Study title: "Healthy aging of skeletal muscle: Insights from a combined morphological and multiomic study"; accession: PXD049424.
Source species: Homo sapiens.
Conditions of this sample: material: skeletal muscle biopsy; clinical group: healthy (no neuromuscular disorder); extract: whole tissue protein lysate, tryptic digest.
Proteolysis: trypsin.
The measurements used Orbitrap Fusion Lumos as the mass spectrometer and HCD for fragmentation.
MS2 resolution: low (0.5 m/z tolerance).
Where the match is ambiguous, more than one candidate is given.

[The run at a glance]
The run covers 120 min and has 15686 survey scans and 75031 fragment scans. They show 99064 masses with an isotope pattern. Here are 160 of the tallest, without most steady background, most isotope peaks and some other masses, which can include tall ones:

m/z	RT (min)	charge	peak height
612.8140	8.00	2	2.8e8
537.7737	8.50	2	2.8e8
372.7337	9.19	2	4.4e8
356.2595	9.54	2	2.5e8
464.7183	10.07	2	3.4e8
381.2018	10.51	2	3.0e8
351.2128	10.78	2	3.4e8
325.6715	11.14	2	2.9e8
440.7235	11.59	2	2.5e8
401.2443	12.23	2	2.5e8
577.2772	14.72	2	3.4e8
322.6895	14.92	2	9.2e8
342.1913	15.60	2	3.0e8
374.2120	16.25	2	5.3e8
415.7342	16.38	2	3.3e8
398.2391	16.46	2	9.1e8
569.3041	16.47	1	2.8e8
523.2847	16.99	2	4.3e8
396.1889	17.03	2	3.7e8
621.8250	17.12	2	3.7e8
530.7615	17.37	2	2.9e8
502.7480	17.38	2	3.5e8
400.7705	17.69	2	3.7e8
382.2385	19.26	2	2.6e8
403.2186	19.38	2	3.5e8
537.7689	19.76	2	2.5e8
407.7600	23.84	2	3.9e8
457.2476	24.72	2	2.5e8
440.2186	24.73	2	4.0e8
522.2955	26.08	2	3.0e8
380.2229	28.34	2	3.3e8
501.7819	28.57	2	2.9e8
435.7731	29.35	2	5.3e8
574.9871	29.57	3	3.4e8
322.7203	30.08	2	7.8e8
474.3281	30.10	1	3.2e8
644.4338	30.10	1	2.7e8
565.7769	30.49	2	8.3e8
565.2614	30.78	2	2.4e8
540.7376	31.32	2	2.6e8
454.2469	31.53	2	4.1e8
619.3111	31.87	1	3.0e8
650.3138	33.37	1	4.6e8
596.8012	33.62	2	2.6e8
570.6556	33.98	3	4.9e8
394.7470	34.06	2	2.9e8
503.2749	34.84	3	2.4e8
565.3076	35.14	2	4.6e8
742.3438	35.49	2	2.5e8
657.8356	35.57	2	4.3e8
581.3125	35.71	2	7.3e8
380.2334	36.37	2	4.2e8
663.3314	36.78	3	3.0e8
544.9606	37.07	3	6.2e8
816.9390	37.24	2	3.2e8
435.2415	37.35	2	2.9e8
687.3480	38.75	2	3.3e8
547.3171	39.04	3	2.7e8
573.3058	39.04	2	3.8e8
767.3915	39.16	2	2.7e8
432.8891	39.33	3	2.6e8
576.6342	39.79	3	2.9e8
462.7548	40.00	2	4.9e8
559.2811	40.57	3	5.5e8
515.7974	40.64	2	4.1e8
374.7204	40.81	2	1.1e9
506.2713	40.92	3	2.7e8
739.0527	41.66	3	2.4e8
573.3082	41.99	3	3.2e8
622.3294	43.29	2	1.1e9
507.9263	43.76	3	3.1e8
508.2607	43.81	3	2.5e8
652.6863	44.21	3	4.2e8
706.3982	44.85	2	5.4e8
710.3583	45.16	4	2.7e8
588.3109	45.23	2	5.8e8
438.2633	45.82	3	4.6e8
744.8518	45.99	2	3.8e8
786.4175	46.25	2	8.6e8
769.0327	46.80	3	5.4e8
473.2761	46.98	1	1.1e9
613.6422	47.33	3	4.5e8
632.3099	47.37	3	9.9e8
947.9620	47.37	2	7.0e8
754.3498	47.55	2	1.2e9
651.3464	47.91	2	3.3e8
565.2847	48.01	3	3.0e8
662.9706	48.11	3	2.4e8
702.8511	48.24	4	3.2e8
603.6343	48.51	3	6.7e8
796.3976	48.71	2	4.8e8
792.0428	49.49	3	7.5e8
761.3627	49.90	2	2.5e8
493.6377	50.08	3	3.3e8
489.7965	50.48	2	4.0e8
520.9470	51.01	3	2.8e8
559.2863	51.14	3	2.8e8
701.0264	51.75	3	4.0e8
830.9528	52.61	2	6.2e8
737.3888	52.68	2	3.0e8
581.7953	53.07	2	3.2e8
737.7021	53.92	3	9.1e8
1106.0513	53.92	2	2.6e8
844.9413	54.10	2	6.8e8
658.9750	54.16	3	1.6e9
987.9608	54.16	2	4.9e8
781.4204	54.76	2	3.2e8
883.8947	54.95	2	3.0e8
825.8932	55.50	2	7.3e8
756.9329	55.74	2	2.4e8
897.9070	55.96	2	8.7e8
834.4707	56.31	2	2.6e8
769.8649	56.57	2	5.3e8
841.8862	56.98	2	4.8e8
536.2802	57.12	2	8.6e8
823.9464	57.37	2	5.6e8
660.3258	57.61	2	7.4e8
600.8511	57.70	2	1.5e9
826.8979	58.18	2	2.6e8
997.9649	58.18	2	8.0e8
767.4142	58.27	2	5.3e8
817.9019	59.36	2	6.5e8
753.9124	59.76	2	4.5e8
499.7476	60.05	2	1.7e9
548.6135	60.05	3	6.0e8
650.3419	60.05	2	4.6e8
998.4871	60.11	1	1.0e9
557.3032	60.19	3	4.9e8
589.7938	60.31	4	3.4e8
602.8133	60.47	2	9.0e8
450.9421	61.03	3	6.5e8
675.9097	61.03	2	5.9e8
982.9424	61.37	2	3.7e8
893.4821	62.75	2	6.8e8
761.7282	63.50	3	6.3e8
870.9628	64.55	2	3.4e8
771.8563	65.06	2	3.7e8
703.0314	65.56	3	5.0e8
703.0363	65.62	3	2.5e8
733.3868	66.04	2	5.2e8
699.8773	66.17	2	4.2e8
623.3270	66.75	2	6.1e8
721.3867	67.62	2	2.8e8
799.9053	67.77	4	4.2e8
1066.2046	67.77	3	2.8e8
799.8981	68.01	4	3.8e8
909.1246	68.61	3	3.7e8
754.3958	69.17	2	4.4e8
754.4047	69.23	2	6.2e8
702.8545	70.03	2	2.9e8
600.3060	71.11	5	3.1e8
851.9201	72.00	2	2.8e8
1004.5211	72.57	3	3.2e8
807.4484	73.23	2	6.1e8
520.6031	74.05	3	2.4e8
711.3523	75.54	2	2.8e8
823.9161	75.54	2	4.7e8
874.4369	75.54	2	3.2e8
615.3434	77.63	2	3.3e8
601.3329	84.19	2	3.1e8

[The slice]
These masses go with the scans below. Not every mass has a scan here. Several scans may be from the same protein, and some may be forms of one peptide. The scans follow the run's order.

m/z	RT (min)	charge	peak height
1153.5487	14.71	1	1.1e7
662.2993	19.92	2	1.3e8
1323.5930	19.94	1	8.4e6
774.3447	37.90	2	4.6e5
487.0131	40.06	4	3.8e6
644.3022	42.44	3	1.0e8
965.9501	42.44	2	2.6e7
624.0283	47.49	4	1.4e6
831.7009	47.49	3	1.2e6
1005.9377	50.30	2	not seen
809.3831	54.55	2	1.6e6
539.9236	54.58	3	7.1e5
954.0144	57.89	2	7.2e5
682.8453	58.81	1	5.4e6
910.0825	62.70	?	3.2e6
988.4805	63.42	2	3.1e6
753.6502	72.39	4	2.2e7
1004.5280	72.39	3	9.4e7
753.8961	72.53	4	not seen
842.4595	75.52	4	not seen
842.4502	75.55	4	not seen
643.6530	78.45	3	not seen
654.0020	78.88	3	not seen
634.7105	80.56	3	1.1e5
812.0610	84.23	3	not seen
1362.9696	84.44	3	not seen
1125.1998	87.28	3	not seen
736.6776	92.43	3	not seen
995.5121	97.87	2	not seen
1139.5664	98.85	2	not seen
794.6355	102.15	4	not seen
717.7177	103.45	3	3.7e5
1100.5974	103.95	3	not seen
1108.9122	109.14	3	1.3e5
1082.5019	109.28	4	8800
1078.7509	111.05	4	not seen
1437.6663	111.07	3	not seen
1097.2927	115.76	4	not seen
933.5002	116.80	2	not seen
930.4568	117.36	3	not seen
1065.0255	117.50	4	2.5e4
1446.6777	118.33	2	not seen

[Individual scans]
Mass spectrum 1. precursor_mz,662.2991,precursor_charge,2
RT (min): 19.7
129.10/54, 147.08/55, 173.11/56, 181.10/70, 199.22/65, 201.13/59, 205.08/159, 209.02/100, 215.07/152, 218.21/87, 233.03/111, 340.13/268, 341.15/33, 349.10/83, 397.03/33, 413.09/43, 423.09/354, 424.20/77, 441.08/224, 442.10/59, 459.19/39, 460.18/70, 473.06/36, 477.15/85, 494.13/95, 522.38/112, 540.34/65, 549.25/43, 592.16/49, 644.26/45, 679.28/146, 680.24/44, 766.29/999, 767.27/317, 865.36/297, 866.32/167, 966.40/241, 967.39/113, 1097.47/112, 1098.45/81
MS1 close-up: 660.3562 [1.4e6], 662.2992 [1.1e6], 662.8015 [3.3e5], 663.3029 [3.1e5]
Possible peptides: {"EPMTVSSDQMAK": "99%"}
From: Carbonic anhydrase 3 (CA3, P07451)
Fragment assignments: y(1)-H2O = 129.10; y(1) = 147.08; y(2)-NH3 = 201.13; b(2)-H2O = 209.02; y(2) = 218.21; b(3)-H2O = 340.13; y(3) = 349.10; b(4)-H2O = 441.08; y(4)-NH3 = 460.18; y(4) = 477.15; y(10)++ = 549.25; y(5) = 592.16; y(6) = 679.28; y(6) 13C = 680.24; y(7) = 766.29; y(7) 13C = 767.27; y(8) = 865.36; y(8) 13C = 866.32; y(9) = 966.40; y(9) 13C = 967.39; y(10) = 1097.47; y(10) 13C = 1098.45

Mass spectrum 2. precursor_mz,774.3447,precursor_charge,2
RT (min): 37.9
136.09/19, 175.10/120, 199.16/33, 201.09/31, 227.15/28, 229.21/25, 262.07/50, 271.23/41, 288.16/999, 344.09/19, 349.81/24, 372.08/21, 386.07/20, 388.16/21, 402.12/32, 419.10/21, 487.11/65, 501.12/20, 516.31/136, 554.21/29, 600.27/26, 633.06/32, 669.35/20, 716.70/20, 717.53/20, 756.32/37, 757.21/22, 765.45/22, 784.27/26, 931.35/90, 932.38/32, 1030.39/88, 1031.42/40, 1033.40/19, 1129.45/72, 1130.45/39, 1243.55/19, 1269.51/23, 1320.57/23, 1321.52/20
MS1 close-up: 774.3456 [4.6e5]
Possible peptides: {"TC[Carbamidomethyl]R[Deamidated]VVFDDTYDR": "90%"}
From: Carbonic anhydrase 3 (CA3, P07451)
Fragment assignments: imm Y = 136.09; y(1) = 175.10; b(2) = 262.07; b(3)-NH3 = 402.12; b(3) = 419.10; b(4)-NH3 = 501.12; y(4) = 554.21; b(5)-NH3 = 600.27; y(5) = 669.35; precursor-H2O++ = 765.45; y(6) = 784.27; y(7) = 931.35; y(7) 13C = 932.38; y(8) = 1030.39; y(8) 13C = 1031.42; y(9) = 1129.45; y(9) 13C = 1130.45; y(10)-NH3 = 1269.51

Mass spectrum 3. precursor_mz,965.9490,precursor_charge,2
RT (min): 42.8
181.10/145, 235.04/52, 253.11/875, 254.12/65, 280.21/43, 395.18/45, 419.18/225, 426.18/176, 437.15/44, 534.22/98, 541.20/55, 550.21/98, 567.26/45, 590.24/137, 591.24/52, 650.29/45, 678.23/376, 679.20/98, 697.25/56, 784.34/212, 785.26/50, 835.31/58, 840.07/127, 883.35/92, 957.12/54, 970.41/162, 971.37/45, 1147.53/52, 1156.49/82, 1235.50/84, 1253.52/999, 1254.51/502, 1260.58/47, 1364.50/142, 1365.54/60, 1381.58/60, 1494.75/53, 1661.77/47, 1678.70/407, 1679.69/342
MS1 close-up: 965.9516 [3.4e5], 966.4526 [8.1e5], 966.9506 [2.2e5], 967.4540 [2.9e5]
Possible peptides: {"HDPSLQPWSVSYDGGSAK": "99%"}
From: Carbonic anhydrase 3 (CA3, P07451)
Fragment assignments: b(2)-H2O = 235.04; b(2) = 253.11; y(5) = 419.18; b(4) = 437.15; y(6) = 534.22; b(5) = 550.21; a(6) = 650.29; b(6) = 678.23; b(6) 13C = 679.20; y(7) = 697.25; y(8) = 784.34; y(8) 13C = 785.26; y(16)++ = 840.07; y(9) = 883.35; precursor-H2O++ = 957.12; y(10) = 970.41; y(10) 13C = 971.37; b(10) = 1147.53; y(11) = 1156.49; y(12)-H2O = 1235.50; y(12) = 1253.52; y(12) 13C = 1254.51; y(13)-NH3 = 1364.50; y(13)-NH3 13C = 1365.54; y(13) = 1381.58; y(16)-NH3 = 1661.77; y(16) = 1678.70; y(16) 13C = 1679.69

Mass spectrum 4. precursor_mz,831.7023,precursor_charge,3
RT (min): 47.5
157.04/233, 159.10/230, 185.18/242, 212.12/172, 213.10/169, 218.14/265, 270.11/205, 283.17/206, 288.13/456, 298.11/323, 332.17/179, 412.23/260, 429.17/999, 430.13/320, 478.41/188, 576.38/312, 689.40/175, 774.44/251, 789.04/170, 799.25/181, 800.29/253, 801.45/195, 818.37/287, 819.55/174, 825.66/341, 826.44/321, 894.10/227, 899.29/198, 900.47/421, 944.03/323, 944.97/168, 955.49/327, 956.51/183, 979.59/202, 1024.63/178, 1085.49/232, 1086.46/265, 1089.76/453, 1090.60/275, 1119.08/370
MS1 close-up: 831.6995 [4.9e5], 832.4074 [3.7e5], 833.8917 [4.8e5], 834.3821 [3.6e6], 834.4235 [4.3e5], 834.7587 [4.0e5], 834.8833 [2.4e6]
Possible peptides: {"EWGYASHN[Deamidated]GPDHWHELFPNAK": "95%"}
From: Carbonic anhydrase 3 (CA3, P07451)
Fragment assignments: imm W = 159.10; y(2) = 218.14; a(2) = 288.13; b(2)-H2O = 298.11; y(3) = 332.17; y(4)-NH3 = 412.23; y(4) = 429.17; y(4) 13C = 430.13; y(8)++ = 478.41; y(5) = 576.38; y(6) = 689.40; y(13)++ = 774.44; y(20)+++ = 789.04; y(7) = 818.37; y(7) 13C = 819.55; precursor-H2O+++ = 825.66; b(15)-H2O++ = 894.10; y(15)++ = 900.47; y(16)++ = 944.03; y(8) = 955.49; y(8) 13C = 956.51; y(17)++ = 979.59; y(19)++ = 1089.76

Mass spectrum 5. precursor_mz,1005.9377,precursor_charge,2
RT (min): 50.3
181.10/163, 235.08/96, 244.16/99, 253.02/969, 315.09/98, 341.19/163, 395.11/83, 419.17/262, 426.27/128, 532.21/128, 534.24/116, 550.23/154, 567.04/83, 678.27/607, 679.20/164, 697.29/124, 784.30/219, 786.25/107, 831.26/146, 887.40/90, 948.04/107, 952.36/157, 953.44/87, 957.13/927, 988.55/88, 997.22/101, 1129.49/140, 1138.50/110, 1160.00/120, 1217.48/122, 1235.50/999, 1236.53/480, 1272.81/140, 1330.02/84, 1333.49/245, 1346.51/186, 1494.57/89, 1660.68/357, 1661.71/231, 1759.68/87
Against scan 3, this peptide measures about 79.98 Da heavier. The peaks in common include that scan's b(2), b(5), b(6), y(6), y(7) and y(8). Moved by the same mass: that scan's y(12) to 1333.49.
Possible peptides: {"HDPSLQPWS[Phospho]VSYDGGSAK": "80%", "HDPSLQPWSVS[Phospho]YDGGSAK": "15%"}
Localization is not certain.
From: Carbonic anhydrase 3 (CA3, P07451)
Fragment assignments for the first candidate: b(2)-H2O = 235.08; b(2) = 253.02; y(5) or b(4)-H2O = 419.17; b(5)-H2O = 532.21; y(6) = 534.24; b(5) = 550.23; b(6) = 678.27; b(6) 13C = 679.20; y(7) = 697.29; y(8) = 784.30; y(15)++ or y(16)-H3PO4++ = 831.26; y(10)-H3PO4 = 952.36; y(10)-H3PO4 13C = 953.44; precursor-H3PO4++ = 957.13; precursor-H2O++ = 997.22; b(10)-H3PO4 = 1129.49; y(11)-H3PO4 = 1138.50; y(12)-H3PO4 = 1235.50; y(12) = 1333.49; b(13)-H3PO4 = 1494.57; y(16)-H3PO4 = 1660.68; y(15) = 1661.71

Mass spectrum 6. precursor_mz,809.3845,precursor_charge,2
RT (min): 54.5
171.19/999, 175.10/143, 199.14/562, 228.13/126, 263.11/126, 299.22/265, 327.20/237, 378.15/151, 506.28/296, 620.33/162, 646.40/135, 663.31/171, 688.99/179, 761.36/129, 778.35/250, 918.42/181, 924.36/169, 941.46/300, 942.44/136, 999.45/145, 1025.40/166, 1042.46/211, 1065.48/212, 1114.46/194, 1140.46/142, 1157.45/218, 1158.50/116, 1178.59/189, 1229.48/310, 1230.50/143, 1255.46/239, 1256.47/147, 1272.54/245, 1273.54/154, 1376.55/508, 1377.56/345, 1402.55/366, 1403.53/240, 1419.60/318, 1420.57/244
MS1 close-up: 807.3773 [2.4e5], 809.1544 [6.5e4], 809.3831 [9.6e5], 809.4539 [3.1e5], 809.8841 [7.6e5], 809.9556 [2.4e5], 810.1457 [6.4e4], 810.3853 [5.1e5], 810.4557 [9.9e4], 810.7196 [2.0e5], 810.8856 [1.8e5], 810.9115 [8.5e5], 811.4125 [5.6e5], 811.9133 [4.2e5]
Possible peptides: {"VVFDDTYDR[Deamidated]SMLR": "90%"}
From: Carbonic anhydrase 3 (CA3, P07451)
Fragment assignments: a(2) = 171.19; y(1) = 175.10; b(2) = 199.14; y(4) = 506.28; y(5)-NH3 = 646.40; y(5) = 663.31; y(6)-NH3 = 761.36; y(6) = 778.35; y(7)-NH3 = 924.36; y(7) = 941.46; y(7) 13C = 942.44; y(8)-NH3 = 1025.40; y(8) = 1042.46; y(9)-NH3 = 1140.46; y(9) = 1157.45; y(9) 13C = 1158.50; y(10)-NH3 = 1255.46; y(10)-NH3 13C = 1256.47; y(10) = 1272.54; y(10) 13C = 1273.54; y(11)-NH3 = 1402.55; y(11)-NH3 13C = 1403.53; y(11) = 1419.60; y(11) 13C = 1420.57

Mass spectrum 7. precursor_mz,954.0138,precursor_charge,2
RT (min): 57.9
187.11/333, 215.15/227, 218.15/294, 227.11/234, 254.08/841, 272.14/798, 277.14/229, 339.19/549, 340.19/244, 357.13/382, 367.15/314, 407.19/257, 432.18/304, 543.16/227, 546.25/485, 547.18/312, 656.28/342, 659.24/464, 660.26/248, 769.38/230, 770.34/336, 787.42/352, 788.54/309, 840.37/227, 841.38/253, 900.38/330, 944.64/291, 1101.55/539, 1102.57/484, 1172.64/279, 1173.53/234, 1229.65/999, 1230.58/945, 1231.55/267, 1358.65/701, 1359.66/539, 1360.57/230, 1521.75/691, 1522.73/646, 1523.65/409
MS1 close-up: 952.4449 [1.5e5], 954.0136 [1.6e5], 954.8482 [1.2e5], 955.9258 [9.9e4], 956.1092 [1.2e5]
Possible peptides: {"IGTIYEGASNIQLNTIAK with an M+1 precursor": "55%", "IGTIYEGASN[Deamidated]IQLNTIAK": "30%"}
From: Short/branched chain specific acyl-CoA dehydrogenase, mitochondrial (ACADSB, P45954)
Fragment assignments for the first candidate: y(2) = 218.15; b(3)-H2O = 254.08; b(3) = 272.14; b(4)-H2O = 367.15; y(4) = 432.18; y(5) = 546.25; y(6) or b(6)-H2O = 659.24; y(7)-H2O = 769.38; y(7)-NH3 = 770.34; y(7) = 787.42; y(8) = 900.38; precursor-H2O++ = 944.64; y(10) = 1101.55; y(11) = 1172.64; y(11) 13C = 1173.53; y(12) = 1229.65; y(12) 13C = 1230.58; y(13) = 1358.65; y(13) 13C = 1359.66; y(14) = 1521.75; y(14) 13C = 1522.73

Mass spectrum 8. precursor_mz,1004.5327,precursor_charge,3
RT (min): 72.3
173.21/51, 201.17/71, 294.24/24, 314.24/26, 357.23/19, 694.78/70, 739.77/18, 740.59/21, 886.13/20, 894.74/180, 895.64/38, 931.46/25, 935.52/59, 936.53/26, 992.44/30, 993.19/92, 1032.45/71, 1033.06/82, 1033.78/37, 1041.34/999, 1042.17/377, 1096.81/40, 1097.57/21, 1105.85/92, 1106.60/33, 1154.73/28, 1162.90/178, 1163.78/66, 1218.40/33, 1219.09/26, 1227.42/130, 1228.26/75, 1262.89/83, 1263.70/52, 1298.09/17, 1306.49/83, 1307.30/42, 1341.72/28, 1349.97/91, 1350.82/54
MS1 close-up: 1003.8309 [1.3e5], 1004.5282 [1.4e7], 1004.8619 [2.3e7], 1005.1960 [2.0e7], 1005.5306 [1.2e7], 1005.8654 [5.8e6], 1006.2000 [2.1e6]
Possible peptides: {"SLLSSAENEPPVPLVSNWRPPQPINNR": "90%"}
From: Carbonic anhydrase 3 (CA3, P07451)
Fragment assignments: a(2) = 173.21; b(2) = 201.17; b(3) = 314.24; y(15)++ = 894.74; b(9) = 931.46; y(8) = 935.52; y(8) 13C = 936.53; y(17)++ = 992.44; y(18)++ = 1041.34; y(19)-H2O++ = 1096.81; y(19)++ = 1105.85; y(20)++ = 1162.90; y(21)++ = 1227.42; y(22)++ = 1262.89; y(23)++ = 1306.49; y(24)++ = 1349.97

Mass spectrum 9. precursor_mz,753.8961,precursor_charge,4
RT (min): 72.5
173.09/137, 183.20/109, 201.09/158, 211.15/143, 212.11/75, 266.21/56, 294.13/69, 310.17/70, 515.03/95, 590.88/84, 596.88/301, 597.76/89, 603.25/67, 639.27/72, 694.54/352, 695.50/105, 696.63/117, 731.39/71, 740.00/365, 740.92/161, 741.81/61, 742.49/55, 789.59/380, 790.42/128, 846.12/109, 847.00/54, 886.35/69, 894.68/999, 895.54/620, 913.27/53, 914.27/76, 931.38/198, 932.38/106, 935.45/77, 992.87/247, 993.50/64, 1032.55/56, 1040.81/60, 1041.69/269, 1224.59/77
Possible peptides: {"SLLSSAENEPPVPLVSNWRPPQPINNR with an M+1 precursor": "25%", "SLLSSAENEPPVPLVSN[Deamidated]WRPPQPINNR": "25%", "SLLSSAEN[Deamidated]EPPVPLVSNWRPPQPINNR": "10%"}
From: Carbonic anhydrase 3 (CA3, P07451), if the peptide is right
Fragment assignments for the first candidate: a(2) = 173.09; b(2)-H2O = 183.20; b(2) = 201.09; y(15)+++ = 596.88; y(10)++ = 639.27; y(18)+++ = 694.54; y(11)++ = 696.63; y(12)++ = 740.00; y(13)++ = 789.59; y(14)++ = 846.12; y(15)++ = 894.68; b(9)-NH3 = 914.27; b(9) = 931.38; b(9) 13C = 932.38; y(8) = 935.45; y(17)++ = 992.87; b(12) = 1224.59

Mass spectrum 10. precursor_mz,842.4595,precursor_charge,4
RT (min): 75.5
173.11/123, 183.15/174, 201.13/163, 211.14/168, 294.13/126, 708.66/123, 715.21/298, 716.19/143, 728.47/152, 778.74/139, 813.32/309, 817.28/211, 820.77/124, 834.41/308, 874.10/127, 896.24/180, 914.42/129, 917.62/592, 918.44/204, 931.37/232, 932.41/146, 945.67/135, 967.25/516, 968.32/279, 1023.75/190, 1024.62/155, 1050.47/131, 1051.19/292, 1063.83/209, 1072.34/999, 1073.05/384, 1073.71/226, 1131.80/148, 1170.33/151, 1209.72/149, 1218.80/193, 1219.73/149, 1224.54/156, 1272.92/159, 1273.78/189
Possible peptides: {"SLLSSAENEPPVPLVSNWRPPQPINN[Deamidated]RVVR": "15%", "SLLSSAENEPPVPLVSNWRPPQPIN[Deamidated]NRVVR": "15%"}
Localization is not certain.
From: Carbonic anhydrase 3 (CA3, P07451), if the peptide is right
Fragment assignments for the first candidate: a(2) = 173.11; b(2)-H2O = 183.15; b(2) = 201.13; y(18)+++ = 715.21; y(14)++ = 874.10; b(9)-NH3 = 914.42; y(15)++ = 917.62; b(9) = 931.37; b(9) 13C = 932.41; y(16)++ = 967.25; y(17)++ = 1023.75; y(18)++ = 1072.34; y(20)++ = 1170.33; y(21)-H2O++ = 1209.72; y(21)++ = 1218.80; b(12) = 1224.54

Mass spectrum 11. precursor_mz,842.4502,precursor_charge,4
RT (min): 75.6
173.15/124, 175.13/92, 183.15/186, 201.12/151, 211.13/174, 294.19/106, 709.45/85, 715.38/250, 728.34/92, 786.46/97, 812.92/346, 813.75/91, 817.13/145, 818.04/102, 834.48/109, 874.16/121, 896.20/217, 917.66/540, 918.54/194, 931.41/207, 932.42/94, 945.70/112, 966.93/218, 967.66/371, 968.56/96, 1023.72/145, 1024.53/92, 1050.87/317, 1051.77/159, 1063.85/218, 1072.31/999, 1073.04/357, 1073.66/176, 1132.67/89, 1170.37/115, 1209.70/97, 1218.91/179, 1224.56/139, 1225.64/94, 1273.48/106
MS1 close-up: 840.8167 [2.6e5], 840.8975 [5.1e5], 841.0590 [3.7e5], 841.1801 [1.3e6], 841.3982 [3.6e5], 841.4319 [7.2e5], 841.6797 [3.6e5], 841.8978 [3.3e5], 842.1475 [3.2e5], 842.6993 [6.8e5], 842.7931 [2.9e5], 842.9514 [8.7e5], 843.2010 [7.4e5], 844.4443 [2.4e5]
Possible peptides: {"SLLSSAENEPPVPLVSNWRPPQPINN[Deamidated]RVVR": "30%", "SLLSSAENEPPVPLVSNWRPPQ[Deamidated]PINNRVVR": "25%", "SLLSSAENEPPVPLVSNWRPPQPIN[Deamidated]NRVVR": "20%", "SLLSSAENEPPVPLVSNWRPPQPINNR[Deamidated]VVR": "5%"}
Localization is not certain.
From: Carbonic anhydrase 3 (CA3, P07451), if the peptide is right
Fragment assignments for the first candidate: a(2) = 173.15; y(1) = 175.13; b(2)-H2O = 183.15; b(2) = 201.12; y(18)+++ = 715.38; y(21)+++ = 812.92; y(13)++ = 817.13; y(14)++ = 874.16; y(15)++ = 917.66; b(9) = 931.41; b(9) 13C = 932.42; y(16)++ = 966.93; y(17)++ = 1023.72; y(18)++ = 1072.31; y(20)++ = 1170.37; y(21)-H2O++ = 1209.70; y(21)++ = 1218.91; b(12) = 1224.56; b(12) 13C = 1225.64

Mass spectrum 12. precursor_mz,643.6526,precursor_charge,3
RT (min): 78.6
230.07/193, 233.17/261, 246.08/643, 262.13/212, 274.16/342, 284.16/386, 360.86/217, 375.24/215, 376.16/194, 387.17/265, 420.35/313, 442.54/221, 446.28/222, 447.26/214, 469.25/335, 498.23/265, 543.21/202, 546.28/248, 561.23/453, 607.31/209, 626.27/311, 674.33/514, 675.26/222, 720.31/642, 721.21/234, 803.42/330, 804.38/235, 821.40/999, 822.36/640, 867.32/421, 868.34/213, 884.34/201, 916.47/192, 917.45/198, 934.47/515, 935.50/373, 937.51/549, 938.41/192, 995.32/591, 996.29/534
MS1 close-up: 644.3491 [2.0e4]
Possible peptides: not identified

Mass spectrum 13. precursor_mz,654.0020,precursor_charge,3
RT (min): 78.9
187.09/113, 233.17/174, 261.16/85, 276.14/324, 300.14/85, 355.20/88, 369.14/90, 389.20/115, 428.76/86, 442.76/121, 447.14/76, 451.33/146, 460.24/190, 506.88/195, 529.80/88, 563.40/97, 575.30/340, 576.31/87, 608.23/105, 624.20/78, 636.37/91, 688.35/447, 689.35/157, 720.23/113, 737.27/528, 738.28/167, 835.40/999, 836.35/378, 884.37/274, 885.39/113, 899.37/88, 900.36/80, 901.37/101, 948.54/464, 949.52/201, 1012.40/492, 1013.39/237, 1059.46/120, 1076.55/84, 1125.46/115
Possible peptides: none found

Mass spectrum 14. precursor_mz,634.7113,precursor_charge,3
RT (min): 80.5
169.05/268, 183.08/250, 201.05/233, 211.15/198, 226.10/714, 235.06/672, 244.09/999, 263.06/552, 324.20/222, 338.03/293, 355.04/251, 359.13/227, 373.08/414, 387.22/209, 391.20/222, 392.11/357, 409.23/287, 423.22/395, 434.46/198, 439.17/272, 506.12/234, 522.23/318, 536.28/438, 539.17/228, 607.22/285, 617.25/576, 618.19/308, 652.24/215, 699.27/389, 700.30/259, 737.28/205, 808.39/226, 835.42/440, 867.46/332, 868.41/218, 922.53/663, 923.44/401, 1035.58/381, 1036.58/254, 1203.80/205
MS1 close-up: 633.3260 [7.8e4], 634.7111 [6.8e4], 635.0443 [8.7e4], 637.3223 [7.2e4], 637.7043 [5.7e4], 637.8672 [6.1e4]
Possible peptides: {"SKPILC[Carbamidomethyl]PALSSLVIYLK": "90%"}
From: 1-phosphatidylinositol 4,5-bisphosphate phosphodiesterase delta-4 (PLCD4, Q9BRC7)
Fragment assignments: b(4)-NH3 = 409.23; y(3) = 423.22; b(8)++ = 434.46; y(4) = 536.28; b(5) = 539.17; y(5)-H2O = 617.25; y(5)-H2O 13C = 618.19; b(6) = 699.27; y(7) = 835.42; b(8) = 867.46; b(8) 13C = 868.41; y(8) = 922.53; y(8) 13C = 923.44; y(9) = 1035.58; y(9) 13C = 1036.58; y(11) = 1203.80

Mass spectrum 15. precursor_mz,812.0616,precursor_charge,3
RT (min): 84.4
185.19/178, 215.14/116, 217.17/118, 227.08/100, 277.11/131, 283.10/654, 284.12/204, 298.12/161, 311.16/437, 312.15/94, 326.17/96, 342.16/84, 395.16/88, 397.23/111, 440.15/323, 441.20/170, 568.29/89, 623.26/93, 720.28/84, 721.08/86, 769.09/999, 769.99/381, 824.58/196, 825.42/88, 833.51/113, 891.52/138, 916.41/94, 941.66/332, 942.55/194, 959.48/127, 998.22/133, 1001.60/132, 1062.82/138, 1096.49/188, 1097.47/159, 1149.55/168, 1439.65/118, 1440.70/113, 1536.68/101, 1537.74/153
Possible peptides: {"YFEITDEPPFVHYLNTFSSK": "90%"}
From: Coronin-6 (CORO6, Q6QEF8)
Fragment assignments: y(2)-NH3 = 217.17; b(4)++ = 277.11; a(2) = 283.10; b(2) = 311.16; y(6)++ = 342.16; b(3) = 440.15; y(12)++ = 720.28; y(13)++ = 769.09; y(14)-H2O++ = 824.58; y(14)++ = 833.51; y(16)++ = 941.66; y(8) = 959.48; y(17)++ = 998.22; y(18)++ = 1062.82; y(9) = 1096.49; y(9) 13C = 1097.47; y(12) = 1439.65; y(12) 13C = 1440.70; y(13) = 1536.68

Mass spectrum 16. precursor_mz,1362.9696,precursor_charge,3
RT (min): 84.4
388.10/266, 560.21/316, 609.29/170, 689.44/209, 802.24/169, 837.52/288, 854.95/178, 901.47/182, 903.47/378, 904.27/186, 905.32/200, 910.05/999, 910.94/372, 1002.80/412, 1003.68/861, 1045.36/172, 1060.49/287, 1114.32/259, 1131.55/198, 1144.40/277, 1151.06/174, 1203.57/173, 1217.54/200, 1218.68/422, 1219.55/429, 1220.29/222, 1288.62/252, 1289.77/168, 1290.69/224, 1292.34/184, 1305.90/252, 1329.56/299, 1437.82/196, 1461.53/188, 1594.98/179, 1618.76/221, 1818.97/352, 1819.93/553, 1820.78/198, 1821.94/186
Possible peptides: {"QAIDDDC[Carbamidomethyl]NQTGQMTAGFLDWPQGTFASQVTLEGDKLK with an M+1 precursor": "50%", "QAIDDDC[Carbamidomethyl]NQTGQMTAGFLDWPQGTFASQ[Deamidated]VTLEGDKLK": "25%", "QAIDDDC[Carbamidomethyl]NQTGQMTAGFLDWPQ[Deamidated]GTFASQVTLEGDKLK": "10%"}
From: Electron transfer flavoprotein subunit beta (ETFB, P38117)
Fragment assignments for the first candidate: y(3) = 388.10; y(5) = 560.21; y(11)++ = 609.29; y(6) = 689.44; y(7) = 802.24; y(8) = 903.47; y(8) 13C = 904.27; y(17)++ = 910.05; y(9) or y(18)++ = 1002.80; b(9) or y(19)++ = 1060.49; b(10)-NH3 = 1144.40; y(11) = 1217.54; y(22)++ = 1219.55; y(33)+++ = 1220.29; y(12) = 1288.62; y(12) 13C = 1289.77; b(12)-NH3 = 1329.56; y(17) = 1818.97

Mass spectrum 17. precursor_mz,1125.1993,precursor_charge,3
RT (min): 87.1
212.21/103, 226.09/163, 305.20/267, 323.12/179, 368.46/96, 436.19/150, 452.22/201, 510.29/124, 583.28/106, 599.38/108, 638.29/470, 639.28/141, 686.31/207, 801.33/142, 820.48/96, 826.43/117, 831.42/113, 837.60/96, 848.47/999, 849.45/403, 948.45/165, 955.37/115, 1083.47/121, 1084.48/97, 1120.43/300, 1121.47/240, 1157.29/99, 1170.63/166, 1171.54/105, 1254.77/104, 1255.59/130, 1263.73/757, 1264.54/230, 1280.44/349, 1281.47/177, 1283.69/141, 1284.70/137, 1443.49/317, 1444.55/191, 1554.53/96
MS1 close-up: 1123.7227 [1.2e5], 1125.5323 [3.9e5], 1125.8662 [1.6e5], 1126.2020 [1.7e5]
Possible peptides: {"KPQNGIPLPPQIFNEEQYC[Carbamidomethyl]GDFDSFFSAK": "99%"}
From: SH3 domain-binding glutamic acid-rich protein (SH3BGR, P55822)
Fragment assignments: b(2) = 226.09; y(3) = 305.20; b(7)++ = 368.46; y(4) = 452.22; y(5) = 599.38; b(6) = 638.29; b(6) 13C = 639.28; y(6) = 686.31; y(7) = 801.33; a(8) = 820.48; b(8)-NH3 = 831.42; b(15)++ = 837.60; b(8) = 848.47; b(8) 13C = 849.45; y(8) = 948.45; y(10) = 1120.43; y(10) 13C = 1121.47; b(11) = 1170.63; b(11) 13C = 1171.54; y(21)++ = 1263.73; y(11) = 1280.44; y(11) 13C = 1281.47; b(12) = 1283.69; b(12) 13C = 1284.70; y(12) = 1443.49; y(12) 13C = 1444.55; y(13)-NH3 = 1554.53

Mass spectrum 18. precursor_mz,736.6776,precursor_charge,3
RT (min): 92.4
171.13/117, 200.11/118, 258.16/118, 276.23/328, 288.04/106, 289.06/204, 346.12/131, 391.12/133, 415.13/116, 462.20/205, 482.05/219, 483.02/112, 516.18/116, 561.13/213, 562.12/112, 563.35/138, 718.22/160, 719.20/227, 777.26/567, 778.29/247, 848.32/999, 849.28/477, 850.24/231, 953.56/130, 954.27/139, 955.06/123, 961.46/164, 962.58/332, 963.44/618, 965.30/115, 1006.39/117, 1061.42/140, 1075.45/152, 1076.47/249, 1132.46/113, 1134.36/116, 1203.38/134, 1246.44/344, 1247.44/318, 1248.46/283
Possible peptides: not identified

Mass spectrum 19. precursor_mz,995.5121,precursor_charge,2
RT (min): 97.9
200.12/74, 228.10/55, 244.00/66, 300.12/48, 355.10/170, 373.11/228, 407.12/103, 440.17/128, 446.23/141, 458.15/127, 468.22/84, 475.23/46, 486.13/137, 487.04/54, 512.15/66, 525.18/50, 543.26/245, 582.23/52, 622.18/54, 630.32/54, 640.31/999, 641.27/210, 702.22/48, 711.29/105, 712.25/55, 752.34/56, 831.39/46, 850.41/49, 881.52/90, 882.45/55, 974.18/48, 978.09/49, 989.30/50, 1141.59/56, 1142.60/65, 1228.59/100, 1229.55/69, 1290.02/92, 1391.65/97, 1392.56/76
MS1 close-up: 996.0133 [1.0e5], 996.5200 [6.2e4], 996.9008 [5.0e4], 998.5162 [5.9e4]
Possible peptides: {"EENIIYSFLGLAPPPDSK": "99%"}
From: SH3 domain-binding glutamic acid-rich protein (SH3BGR, P55822)
Fragment assignments: b(3)-H2O = 355.10; b(3) = 373.11; y(4) = 446.23; a(4) = 458.15; b(4)-H2O = 468.22; b(4) = 486.13; b(4) 13C = 487.04; y(5)-H2O = 525.18; y(5) = 543.26; b(5)-NH3 = 582.23; y(6) = 640.31; y(6) 13C = 641.27; y(7) = 711.29; y(7) 13C = 712.25; b(7)-H2O = 831.39; y(9) = 881.52; y(9) 13C = 882.45; y(11) = 1141.59; y(12) = 1228.59; y(12) 13C = 1229.55; y(13) = 1391.65; y(13) 13C = 1392.56

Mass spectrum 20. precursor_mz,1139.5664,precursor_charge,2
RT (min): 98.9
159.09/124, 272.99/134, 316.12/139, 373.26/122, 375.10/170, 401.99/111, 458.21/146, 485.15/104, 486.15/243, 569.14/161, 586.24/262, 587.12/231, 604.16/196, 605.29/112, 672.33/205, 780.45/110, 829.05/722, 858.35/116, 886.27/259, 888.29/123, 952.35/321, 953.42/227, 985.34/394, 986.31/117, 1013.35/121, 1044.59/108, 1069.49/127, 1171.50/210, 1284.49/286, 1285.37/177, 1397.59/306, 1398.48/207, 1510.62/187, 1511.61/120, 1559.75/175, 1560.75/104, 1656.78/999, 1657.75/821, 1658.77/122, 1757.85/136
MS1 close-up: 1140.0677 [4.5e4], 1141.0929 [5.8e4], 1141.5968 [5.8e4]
Possible peptides: {"QGSFTTPPC[Carbamidomethyl]EEC[Carbamidomethyl]IVWLLLK": "99%"}
From: Carbonic anhydrase 3 (CA3, P07451)
Fragment assignments: imm W = 159.09; b(3) = 272.99; y(3) = 373.26; b(4)-H2O = 401.99; y(4) = 486.15; b(6)-H2O = 604.16; y(5) = 672.33; y(12)++ = 780.45; y(13)++ = 829.05; y(8) = 1044.59; y(12) = 1559.75; y(12) 13C = 1560.75; y(13) = 1656.78; y(13) 13C = 1657.75; y(14) = 1757.85

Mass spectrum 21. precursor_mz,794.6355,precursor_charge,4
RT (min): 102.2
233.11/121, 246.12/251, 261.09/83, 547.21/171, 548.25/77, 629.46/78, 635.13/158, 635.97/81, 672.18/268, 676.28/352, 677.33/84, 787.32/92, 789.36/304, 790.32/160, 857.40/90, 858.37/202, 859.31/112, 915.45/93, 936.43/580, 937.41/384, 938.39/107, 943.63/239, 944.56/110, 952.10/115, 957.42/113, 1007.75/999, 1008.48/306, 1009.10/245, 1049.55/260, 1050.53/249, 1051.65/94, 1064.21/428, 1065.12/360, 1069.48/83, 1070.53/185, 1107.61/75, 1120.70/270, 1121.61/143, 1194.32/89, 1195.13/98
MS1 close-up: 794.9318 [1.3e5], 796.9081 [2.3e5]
Possible peptides: {"C[Pyro-carbamidomethyl]DKYDIMHLRPMGDLGQLLFLEWDAR": "35%"}
From: NADH dehydrogenase [ubiquinone] 1 alpha subcomplex subunit 9, mitochondrial (NDUFA9, Q16795), if the peptide is right
Fragment assignments: y(2) = 246.12; y(4) = 547.21; y(4) 13C = 548.25; b(16)+++ = 629.46; b(17)+++ = 672.18; y(5) = 676.28; y(5) 13C = 677.33; y(6) = 789.36; y(6) 13C = 790.32; b(14)++ = 858.37; y(7) = 936.43; y(7) 13C = 937.41; b(16)++ = 943.63; b(17)++ = 1007.75; y(17)++ = 1009.10; y(8) = 1049.55; b(18)++ = 1064.21; b(19)++ = 1120.70; b(20)++ = 1194.32

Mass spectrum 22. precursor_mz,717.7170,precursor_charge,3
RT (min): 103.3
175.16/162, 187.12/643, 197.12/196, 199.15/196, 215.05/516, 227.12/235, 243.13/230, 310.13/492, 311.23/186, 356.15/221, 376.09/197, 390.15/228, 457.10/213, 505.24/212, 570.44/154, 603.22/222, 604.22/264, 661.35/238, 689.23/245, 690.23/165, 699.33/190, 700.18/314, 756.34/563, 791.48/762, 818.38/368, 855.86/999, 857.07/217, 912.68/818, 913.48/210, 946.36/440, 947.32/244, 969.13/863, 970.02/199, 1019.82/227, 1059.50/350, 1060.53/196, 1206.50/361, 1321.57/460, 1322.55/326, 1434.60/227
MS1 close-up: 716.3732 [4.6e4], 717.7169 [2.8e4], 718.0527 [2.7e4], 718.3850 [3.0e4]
Possible peptides: {"LTLLEFLDFLQEEQKER": "99%"}
From: 1-phosphatidylinositol 4,5-bisphosphate phosphodiesterase delta-4 (PLCD4, Q9BRC7)
Fragment assignments: y(1) = 175.16; a(2) = 187.12; b(2)-H2O = 197.12; b(2) = 215.05; b(3)-H2O = 310.13; b(10)++ = 603.22; y(9)++ = 604.22; y(10)++ = 661.35; y(5) = 689.23; b(6)-H2O = 699.33; y(12)++ = 791.48; y(6) = 818.38; y(13)++ = 855.86; y(14)++ = 912.68; y(7) = 946.36; y(7) 13C = 947.32; y(15)++ = 969.13; y(16)++ = 1019.82; y(8) = 1059.50; y(8) 13C = 1060.53; y(9) = 1206.50; y(10) = 1321.57; y(10) 13C = 1322.55; y(11) = 1434.60

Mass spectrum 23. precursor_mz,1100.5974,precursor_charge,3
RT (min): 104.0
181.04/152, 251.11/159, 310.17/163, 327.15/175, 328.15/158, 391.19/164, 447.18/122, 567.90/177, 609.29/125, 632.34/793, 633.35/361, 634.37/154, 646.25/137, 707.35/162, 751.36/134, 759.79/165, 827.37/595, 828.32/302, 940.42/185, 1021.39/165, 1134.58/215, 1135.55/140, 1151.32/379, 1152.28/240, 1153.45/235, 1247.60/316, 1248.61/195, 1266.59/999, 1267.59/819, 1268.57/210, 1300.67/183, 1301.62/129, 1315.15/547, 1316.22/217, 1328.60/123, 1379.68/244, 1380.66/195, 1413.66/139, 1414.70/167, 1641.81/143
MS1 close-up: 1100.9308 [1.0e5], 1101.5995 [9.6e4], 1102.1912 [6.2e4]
Possible peptides: {"HLTEILGEQLLSTTLDGVLPTQLPSPEELR": "90%"}
From: 1-phosphatidylinositol 4,5-bisphosphate phosphodiesterase delta-4 (PLCD4, Q9BRC7)
Fragment assignments: b(2) = 251.11; b(8)++ = 447.18; b(10)++ = 567.90; b(6) = 707.35; y(7) = 827.37; y(7) 13C = 828.32; y(8) = 940.42; b(9) = 1021.39; b(10) = 1134.58; b(10) 13C = 1135.55; b(11) = 1247.60; y(11) = 1266.59; y(11) 13C = 1267.59; y(12) = 1379.68; y(12) 13C = 1380.66

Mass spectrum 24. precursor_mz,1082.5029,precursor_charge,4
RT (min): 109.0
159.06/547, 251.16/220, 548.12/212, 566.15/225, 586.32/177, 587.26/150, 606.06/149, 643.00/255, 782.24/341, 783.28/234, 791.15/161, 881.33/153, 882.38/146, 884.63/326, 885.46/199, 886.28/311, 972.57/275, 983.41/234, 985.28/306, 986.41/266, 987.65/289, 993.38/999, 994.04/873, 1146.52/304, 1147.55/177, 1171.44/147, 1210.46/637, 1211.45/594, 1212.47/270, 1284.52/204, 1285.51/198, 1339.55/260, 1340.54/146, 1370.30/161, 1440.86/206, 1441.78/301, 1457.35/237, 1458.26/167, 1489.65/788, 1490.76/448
Possible peptides: {"DYWTYQGSFTTPPC[Carbamidomethyl]EEC[Carbamidomethyl]IVWLLLKEPMTVSSDQM[Oxidation]AK": "60%"}
From: Carbonic anhydrase 3 (CA3, P07451), if the peptide is right
Fragment assignments: imm W = 159.06; a(2) = 251.16; b(4)-H2O = 548.12; b(4) = 566.15; y(11)++ = 606.06; y(7) = 782.24; y(14)++ = 791.15; y(8) = 881.33; a(7) = 886.28; b(8)-H2O = 983.41; y(25)+++ = 993.38; y(11) = 1210.46; y(11) 13C = 1211.45; y(12) = 1339.55; y(12) 13C = 1340.54; y(24)++ = 1440.86; y(25)++ = 1489.65

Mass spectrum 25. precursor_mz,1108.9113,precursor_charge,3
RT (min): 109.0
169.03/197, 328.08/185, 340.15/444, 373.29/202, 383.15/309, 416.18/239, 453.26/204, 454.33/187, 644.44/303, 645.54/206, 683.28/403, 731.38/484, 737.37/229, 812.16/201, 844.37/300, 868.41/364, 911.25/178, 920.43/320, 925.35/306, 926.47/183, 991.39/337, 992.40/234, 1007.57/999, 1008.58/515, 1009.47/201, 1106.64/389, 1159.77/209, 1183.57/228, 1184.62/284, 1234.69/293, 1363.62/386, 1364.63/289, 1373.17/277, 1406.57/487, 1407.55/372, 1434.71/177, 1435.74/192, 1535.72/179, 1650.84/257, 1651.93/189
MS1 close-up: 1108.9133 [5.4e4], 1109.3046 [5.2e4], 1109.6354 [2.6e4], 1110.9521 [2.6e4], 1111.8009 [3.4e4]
Possible peptides: {"LGGGMPGLGQGPPTDAPAVDTAEQVYISSLALLK with an M+1 precursor": "90%"}
From: 26S proteasome non-ATPase regulatory subunit 14 (PSMD14, O00487)
Fragment assignments: y(3) = 373.29; b(5) = 416.18; y(6) = 644.44; b(8) = 683.28; y(7) = 731.38; y(8) = 844.37; b(10) = 868.41; y(17)++ = 911.25; b(11) = 925.35; b(11) 13C = 926.47; y(9) = 1007.57; y(9) 13C = 1008.58; y(10) = 1106.64; y(11) = 1234.69; y(12) = 1363.62; y(12) 13C = 1364.63; b(16) or y(28)++ = 1406.57; y(13) = 1434.71; y(13) 13C = 1435.74; y(14) = 1535.72; y(15) = 1650.84; y(15) 13C = 1651.93

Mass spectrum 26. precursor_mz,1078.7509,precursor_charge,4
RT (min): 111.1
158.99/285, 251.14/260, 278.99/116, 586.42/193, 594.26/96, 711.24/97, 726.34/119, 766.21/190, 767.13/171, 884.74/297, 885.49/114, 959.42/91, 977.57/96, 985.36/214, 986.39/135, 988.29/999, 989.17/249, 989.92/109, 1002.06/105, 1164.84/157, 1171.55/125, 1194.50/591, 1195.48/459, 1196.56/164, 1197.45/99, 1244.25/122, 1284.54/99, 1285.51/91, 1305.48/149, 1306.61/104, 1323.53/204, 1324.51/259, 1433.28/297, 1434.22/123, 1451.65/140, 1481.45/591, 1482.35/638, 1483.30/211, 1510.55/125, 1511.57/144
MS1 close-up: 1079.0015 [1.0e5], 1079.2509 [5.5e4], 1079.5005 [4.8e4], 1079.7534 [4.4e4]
Possible peptides: {"DYWTYQGSFTTPPC[Carbamidomethyl]EEC[Carbamidomethyl]IVWLLLKEPMTVSSDQMAK with an M+1 precursor": "55%"}
From: Carbonic anhydrase 3 (CA3, P07451), if the peptide is right
Fragment assignments: imm W = 158.99; a(2) = 251.14; b(2) = 278.99; b(5)-H2O = 711.24; y(13)++ = 726.34; y(7) = 766.21; y(25)+++ = 988.29; y(11) = 1194.50; y(11) 13C = 1195.48; y(12)-H2O = 1305.48; y(12)-H2O 13C = 1306.61; y(12) = 1323.53; y(13) = 1451.65; y(25)++ = 1481.45

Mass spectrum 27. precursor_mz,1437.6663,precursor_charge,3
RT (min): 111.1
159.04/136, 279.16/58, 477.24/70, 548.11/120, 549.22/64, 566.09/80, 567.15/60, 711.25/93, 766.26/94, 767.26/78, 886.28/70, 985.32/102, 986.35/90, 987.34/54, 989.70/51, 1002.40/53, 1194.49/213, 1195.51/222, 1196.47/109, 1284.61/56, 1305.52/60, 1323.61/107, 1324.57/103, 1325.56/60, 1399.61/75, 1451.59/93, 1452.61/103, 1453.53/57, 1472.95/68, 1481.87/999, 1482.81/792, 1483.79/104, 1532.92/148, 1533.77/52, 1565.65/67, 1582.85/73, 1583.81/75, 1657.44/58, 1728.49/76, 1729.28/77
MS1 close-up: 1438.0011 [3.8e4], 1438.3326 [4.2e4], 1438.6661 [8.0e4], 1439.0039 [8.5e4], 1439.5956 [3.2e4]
Possible peptides: {"DYWTYQGSFTTPPC[Carbamidomethyl]EEC[Carbamidomethyl]IVWLLLKEPMTVSSDQMAK": "60%"}
From: Carbonic anhydrase 3 (CA3, P07451), if the peptide is right
Fragment assignments: imm W = 159.04; b(2) = 279.16; y(4) = 477.24; b(4)-H2O = 548.11; b(4) = 566.09; b(5)-H2O = 711.25; y(7) = 766.26; a(7) = 886.28; y(11) = 1194.49; y(12)-H2O = 1305.52; y(12) = 1323.61; y(12) 13C = 1324.57; y(13) = 1451.59; y(13) 13C = 1452.61

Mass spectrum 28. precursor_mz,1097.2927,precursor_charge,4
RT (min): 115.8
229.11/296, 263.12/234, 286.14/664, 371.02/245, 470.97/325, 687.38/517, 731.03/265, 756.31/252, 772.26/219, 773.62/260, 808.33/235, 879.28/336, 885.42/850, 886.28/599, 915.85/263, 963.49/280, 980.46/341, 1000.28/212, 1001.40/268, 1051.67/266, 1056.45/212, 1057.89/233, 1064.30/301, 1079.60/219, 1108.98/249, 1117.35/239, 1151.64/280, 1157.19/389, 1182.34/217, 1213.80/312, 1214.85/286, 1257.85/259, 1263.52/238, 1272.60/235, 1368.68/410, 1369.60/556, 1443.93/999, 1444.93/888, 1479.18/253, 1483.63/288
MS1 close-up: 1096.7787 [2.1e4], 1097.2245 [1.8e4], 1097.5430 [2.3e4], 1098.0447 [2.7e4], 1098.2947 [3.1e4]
Possible peptides: {"GLDLQGFLNDLENAPEFSIVVLHACAHNPTGIDPTPEQWK": "90%"}
From: Aspartate aminotransferase, cytoplasmic (GOT1, P17174)
Fragment assignments: b(3) = 286.14; y(5) = 687.38; y(7) = 885.42; y(7) 13C = 886.28; b(10)-NH3 = 1056.45; y(21)++ = 1157.19; y(22)++ = 1213.80; y(12) = 1368.68; y(26)++ or y(39)+++ = 1443.93; y(27)++ = 1479.18; b(14)-NH3 = 1483.63

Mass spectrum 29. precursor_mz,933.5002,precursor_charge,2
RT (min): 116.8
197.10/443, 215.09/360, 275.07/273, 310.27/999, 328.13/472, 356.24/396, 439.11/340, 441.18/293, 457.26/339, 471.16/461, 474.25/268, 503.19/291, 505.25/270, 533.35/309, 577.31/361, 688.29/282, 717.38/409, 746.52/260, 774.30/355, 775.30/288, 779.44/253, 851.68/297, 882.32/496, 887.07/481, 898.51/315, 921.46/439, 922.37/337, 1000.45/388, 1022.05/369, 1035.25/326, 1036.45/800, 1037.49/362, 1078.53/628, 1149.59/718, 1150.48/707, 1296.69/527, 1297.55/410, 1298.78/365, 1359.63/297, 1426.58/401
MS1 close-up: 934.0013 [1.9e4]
Compared with scan 22, this peptide measures about 285.14 Da lighter. Shared peaks include scan 22's b(2). Moved by the same mass: that scan's y(6) to 533.35 (y(4) here), y(8) to 774.30 (y(6) here), y(9) to 921.46 (y(7) here), y(10) to 1036.45 (y(8) here), y(11) to 1149.59 (y(9) here).
Possible peptides: {"LTLLEFLDFLQEEQK": "99%"}
From: 1-phosphatidylinositol 4,5-bisphosphate phosphodiesterase delta-4 (PLCD4, Q9BRC7)
Fragment assignments: b(2)-H2O = 197.10; b(2) = 215.09; y(2) = 275.07; b(3)-H2O = 310.27; b(3) = 328.13; b(4) = 441.18; y(4) = 533.35; b(6) = 717.38; y(6) = 774.30; y(7) = 921.46; y(8) = 1036.45; y(8) 13C = 1037.49; y(9) = 1149.59; y(10) = 1296.69; y(10) 13C = 1297.55

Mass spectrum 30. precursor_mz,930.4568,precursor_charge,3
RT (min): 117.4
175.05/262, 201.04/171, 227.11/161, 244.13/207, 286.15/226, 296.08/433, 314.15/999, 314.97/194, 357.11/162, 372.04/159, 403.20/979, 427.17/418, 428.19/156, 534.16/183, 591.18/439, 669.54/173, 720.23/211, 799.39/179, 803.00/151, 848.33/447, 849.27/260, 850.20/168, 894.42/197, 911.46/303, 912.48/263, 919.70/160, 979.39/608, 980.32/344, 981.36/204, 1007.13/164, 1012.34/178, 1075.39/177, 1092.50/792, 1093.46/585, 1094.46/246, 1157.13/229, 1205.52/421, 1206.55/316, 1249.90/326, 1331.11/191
Possible peptides: {"[Acetyl]-ASLLQDQLTTDQDLLLMQEGMPMR": "99%"}
From: 1-phosphatidylinositol 4,5-bisphosphate phosphodiesterase delta-4 (PLCD4, Q9BRC7)
Fragment assignments: y(1) = 175.05; b(2) = 201.04; a(3) = 286.15; b(3)-H2O or y(5)++ = 296.08; b(3) = 314.15; y(3) = 403.20; b(4) = 427.17; b(4) 13C = 428.19; y(4) = 534.16; y(5) = 591.18; y(6) = 720.23; y(7) = 848.33; y(7) 13C = 849.27; b(8)-NH3 = 894.42; b(8) = 911.46; y(8) = 979.39; y(8) 13C = 980.32; b(9) = 1012.34; y(9)-NH3 = 1075.39; y(9) = 1092.50; y(9) 13C = 1093.46; y(10) = 1205.52; y(10) 13C = 1206.55

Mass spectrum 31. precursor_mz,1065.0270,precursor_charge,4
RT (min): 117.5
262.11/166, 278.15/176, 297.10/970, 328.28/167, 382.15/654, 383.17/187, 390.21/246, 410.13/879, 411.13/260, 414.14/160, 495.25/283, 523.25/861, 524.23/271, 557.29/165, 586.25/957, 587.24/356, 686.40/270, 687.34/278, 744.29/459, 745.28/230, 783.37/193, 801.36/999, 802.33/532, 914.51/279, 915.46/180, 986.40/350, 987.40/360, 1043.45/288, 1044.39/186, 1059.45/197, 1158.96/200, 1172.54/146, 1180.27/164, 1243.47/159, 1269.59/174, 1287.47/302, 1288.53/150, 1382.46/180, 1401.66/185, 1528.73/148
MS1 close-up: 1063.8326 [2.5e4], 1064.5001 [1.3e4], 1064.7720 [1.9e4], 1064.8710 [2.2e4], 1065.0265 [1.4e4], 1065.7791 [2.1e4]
Possible peptides: no reliable match

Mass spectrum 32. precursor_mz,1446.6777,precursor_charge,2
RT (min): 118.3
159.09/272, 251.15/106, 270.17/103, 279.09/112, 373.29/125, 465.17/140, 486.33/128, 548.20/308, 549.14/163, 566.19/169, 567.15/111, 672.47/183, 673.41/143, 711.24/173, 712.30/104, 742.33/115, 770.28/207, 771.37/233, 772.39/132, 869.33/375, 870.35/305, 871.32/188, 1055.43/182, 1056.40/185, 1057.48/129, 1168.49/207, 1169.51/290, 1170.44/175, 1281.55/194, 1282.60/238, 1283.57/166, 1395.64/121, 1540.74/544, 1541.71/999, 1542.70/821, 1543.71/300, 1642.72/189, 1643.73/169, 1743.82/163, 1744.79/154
Relative to scan 20, the neutral mass is about 614.22 Da heavier. The peaks in common include that scan's y(3), y(4) and y(5).
Possible peptides: {"DYWTYQGSFTTPPCEECIVWLLLK": "90%"}
From: Carbonic anhydrase 3 (CA3, P07451)
Fragment assignments: imm W = 159.09; a(2) = 251.15; b(2) = 279.09; y(3) = 373.29; b(3) = 465.17; y(4) = 486.33; b(4)-H2O = 548.20; b(4) = 566.19; y(5) = 672.47; b(5)-H2O = 711.24; b(5)-H2O 13C = 712.30; y(6) = 771.37; y(6) 13C = 772.39; y(13) = 1542.70; y(13) 13C = 1543.71

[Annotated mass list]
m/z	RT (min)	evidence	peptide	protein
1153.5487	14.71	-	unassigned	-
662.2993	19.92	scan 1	EPMTVSSDQMAK	CA3
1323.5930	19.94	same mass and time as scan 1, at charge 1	EPMTVSSDQMAK	CA3
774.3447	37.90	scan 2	TC[Carbamidomethyl]R[Deamidated]VVFDDTYDR	CA3
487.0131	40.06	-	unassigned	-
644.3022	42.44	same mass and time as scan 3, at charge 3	HDPSLQPWSVSYDGGSAK	CA3
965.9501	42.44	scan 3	HDPSLQPWSVSYDGGSAK	CA3
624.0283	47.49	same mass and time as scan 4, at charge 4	EWGYASHN[Deamidated]GPDHWHELFPNAK	CA3
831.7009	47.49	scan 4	EWGYASHN[Deamidated]GPDHWHELFPNAK	CA3
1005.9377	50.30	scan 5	HDPSLQPWS[Phospho]VSYDGGSAK (site uncertain)	CA3
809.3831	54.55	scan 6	VVFDDTYDR[Deamidated]SMLR	CA3
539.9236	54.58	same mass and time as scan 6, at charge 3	VVFDDTYDR[Deamidated]SMLR	CA3
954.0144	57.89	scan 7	IGTIYEGASNIQLNTIAK with an M+1 precursor (modification uncertain)	ACADSB
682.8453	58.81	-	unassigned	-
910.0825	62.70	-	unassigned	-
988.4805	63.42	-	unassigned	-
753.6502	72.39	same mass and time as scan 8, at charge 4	SLLSSAENEPPVPLVSNWRPPQPINNR	CA3
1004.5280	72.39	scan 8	SLLSSAENEPPVPLVSNWRPPQPINNR	CA3
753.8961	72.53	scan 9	SLLSSAENEPPVPLVSNWRPPQPINNR with an M+1 precursor (only a guess)	CA3, if the peptide is right
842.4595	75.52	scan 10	SLLSSAENEPPVPLVSNWRPPQPINN[Deamidated]RVVR (only a guess)	CA3, if the peptide is right
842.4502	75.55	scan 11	SLLSSAENEPPVPLVSNWRPPQPINN[Deamidated]RVVR (only a guess)	CA3, if the peptide is right
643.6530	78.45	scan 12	unassigned	-
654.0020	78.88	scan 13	unassigned	-
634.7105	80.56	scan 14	SKPILC[Carbamidomethyl]PALSSLVIYLK	PLCD4
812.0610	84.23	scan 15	YFEITDEPPFVHYLNTFSSK	CORO6
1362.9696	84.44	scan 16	QAIDDDC[Carbamidomethyl]NQTGQMTAGFLDWPQGTFASQVTLEGDKLK with an M+1 precursor (modification uncertain)	ETFB
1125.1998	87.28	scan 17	KPQNGIPLPPQIFNEEQYC[Carbamidomethyl]GDFDSFFSAK	SH3BGR
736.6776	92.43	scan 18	unassigned	-
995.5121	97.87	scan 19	EENIIYSFLGLAPPPDSK	SH3BGR
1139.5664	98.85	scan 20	QGSFTTPPC[Carbamidomethyl]EEC[Carbamidomethyl]IVWLLLK	CA3
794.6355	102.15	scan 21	C[Pyro-carbamidomethyl]DKYDIMHLRPMGDLGQLLFLEWDAR (only a guess)	NDUFA9, if the peptide is right
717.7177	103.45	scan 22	LTLLEFLDFLQEEQKER	PLCD4
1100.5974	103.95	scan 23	HLTEILGEQLLSTTLDGVLPTQLPSPEELR	PLCD4
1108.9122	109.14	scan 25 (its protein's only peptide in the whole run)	LGGGMPGLGQGPPTDAPAVDTAEQVYISSLALLK with an M+1 precursor	PSMD14 (rests on one peptide)
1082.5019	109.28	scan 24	DYWTYQGSFTTPPC[Carbamidomethyl]EEC[Carbamidomethyl]IVWLLLKEPMTVSSDQM[Oxidation]AK (uncertain)	CA3, if the peptide is right
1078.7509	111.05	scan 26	DYWTYQGSFTTPPC[Carbamidomethyl]EEC[Carbamidomethyl]IVWLLLKEPMTVSSDQMAK with an M+1 precursor (uncertain)	CA3, if the peptide is right
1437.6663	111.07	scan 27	DYWTYQGSFTTPPC[Carbamidomethyl]EEC[Carbamidomethyl]IVWLLLKEPMTVSSDQMAK (uncertain)	CA3, if the peptide is right
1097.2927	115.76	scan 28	GLDLQGFLNDLENAPEFSIVVLHACAHNPTGIDPTPEQWK	GOT1
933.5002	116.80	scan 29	LTLLEFLDFLQEEQK	PLCD4
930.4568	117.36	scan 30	[Acetyl]-ASLLQDQLTTDQDLLLMQEGMPMR	PLCD4
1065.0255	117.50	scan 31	unassigned	-
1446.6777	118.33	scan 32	DYWTYQGSFTTPPCEECIVWLLLK	CA3

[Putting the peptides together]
- Scans 1, 2, 3, 4, 5, 6, 8, 20 and 32: 8 peptides of Carbonic anhydrase 3 (CA3, P07451). These scans cover residues 4-24, 40-57, 65-80, 189-224 and 227-253 of its 260 residues. Scans 9, 10, 11, 24, 26 and 27 may belong here too.
- Scans 14, 22, 23, 29 and 30: 5 peptides of 1-phosphatidylinositol 4,5-bisphosphate phosphodiesterase delta-4 (PLCD4, Q9BRC7). These scans cover residues 2-25, 222-238, 398-427 and 485-501 of its 762 residues.
- Scans 17 and 19: 2 peptides of SH3 domain-binding glutamic acid-rich protein (SH3BGR, P55822). These scans cover residues 121-167 of its 239 residues.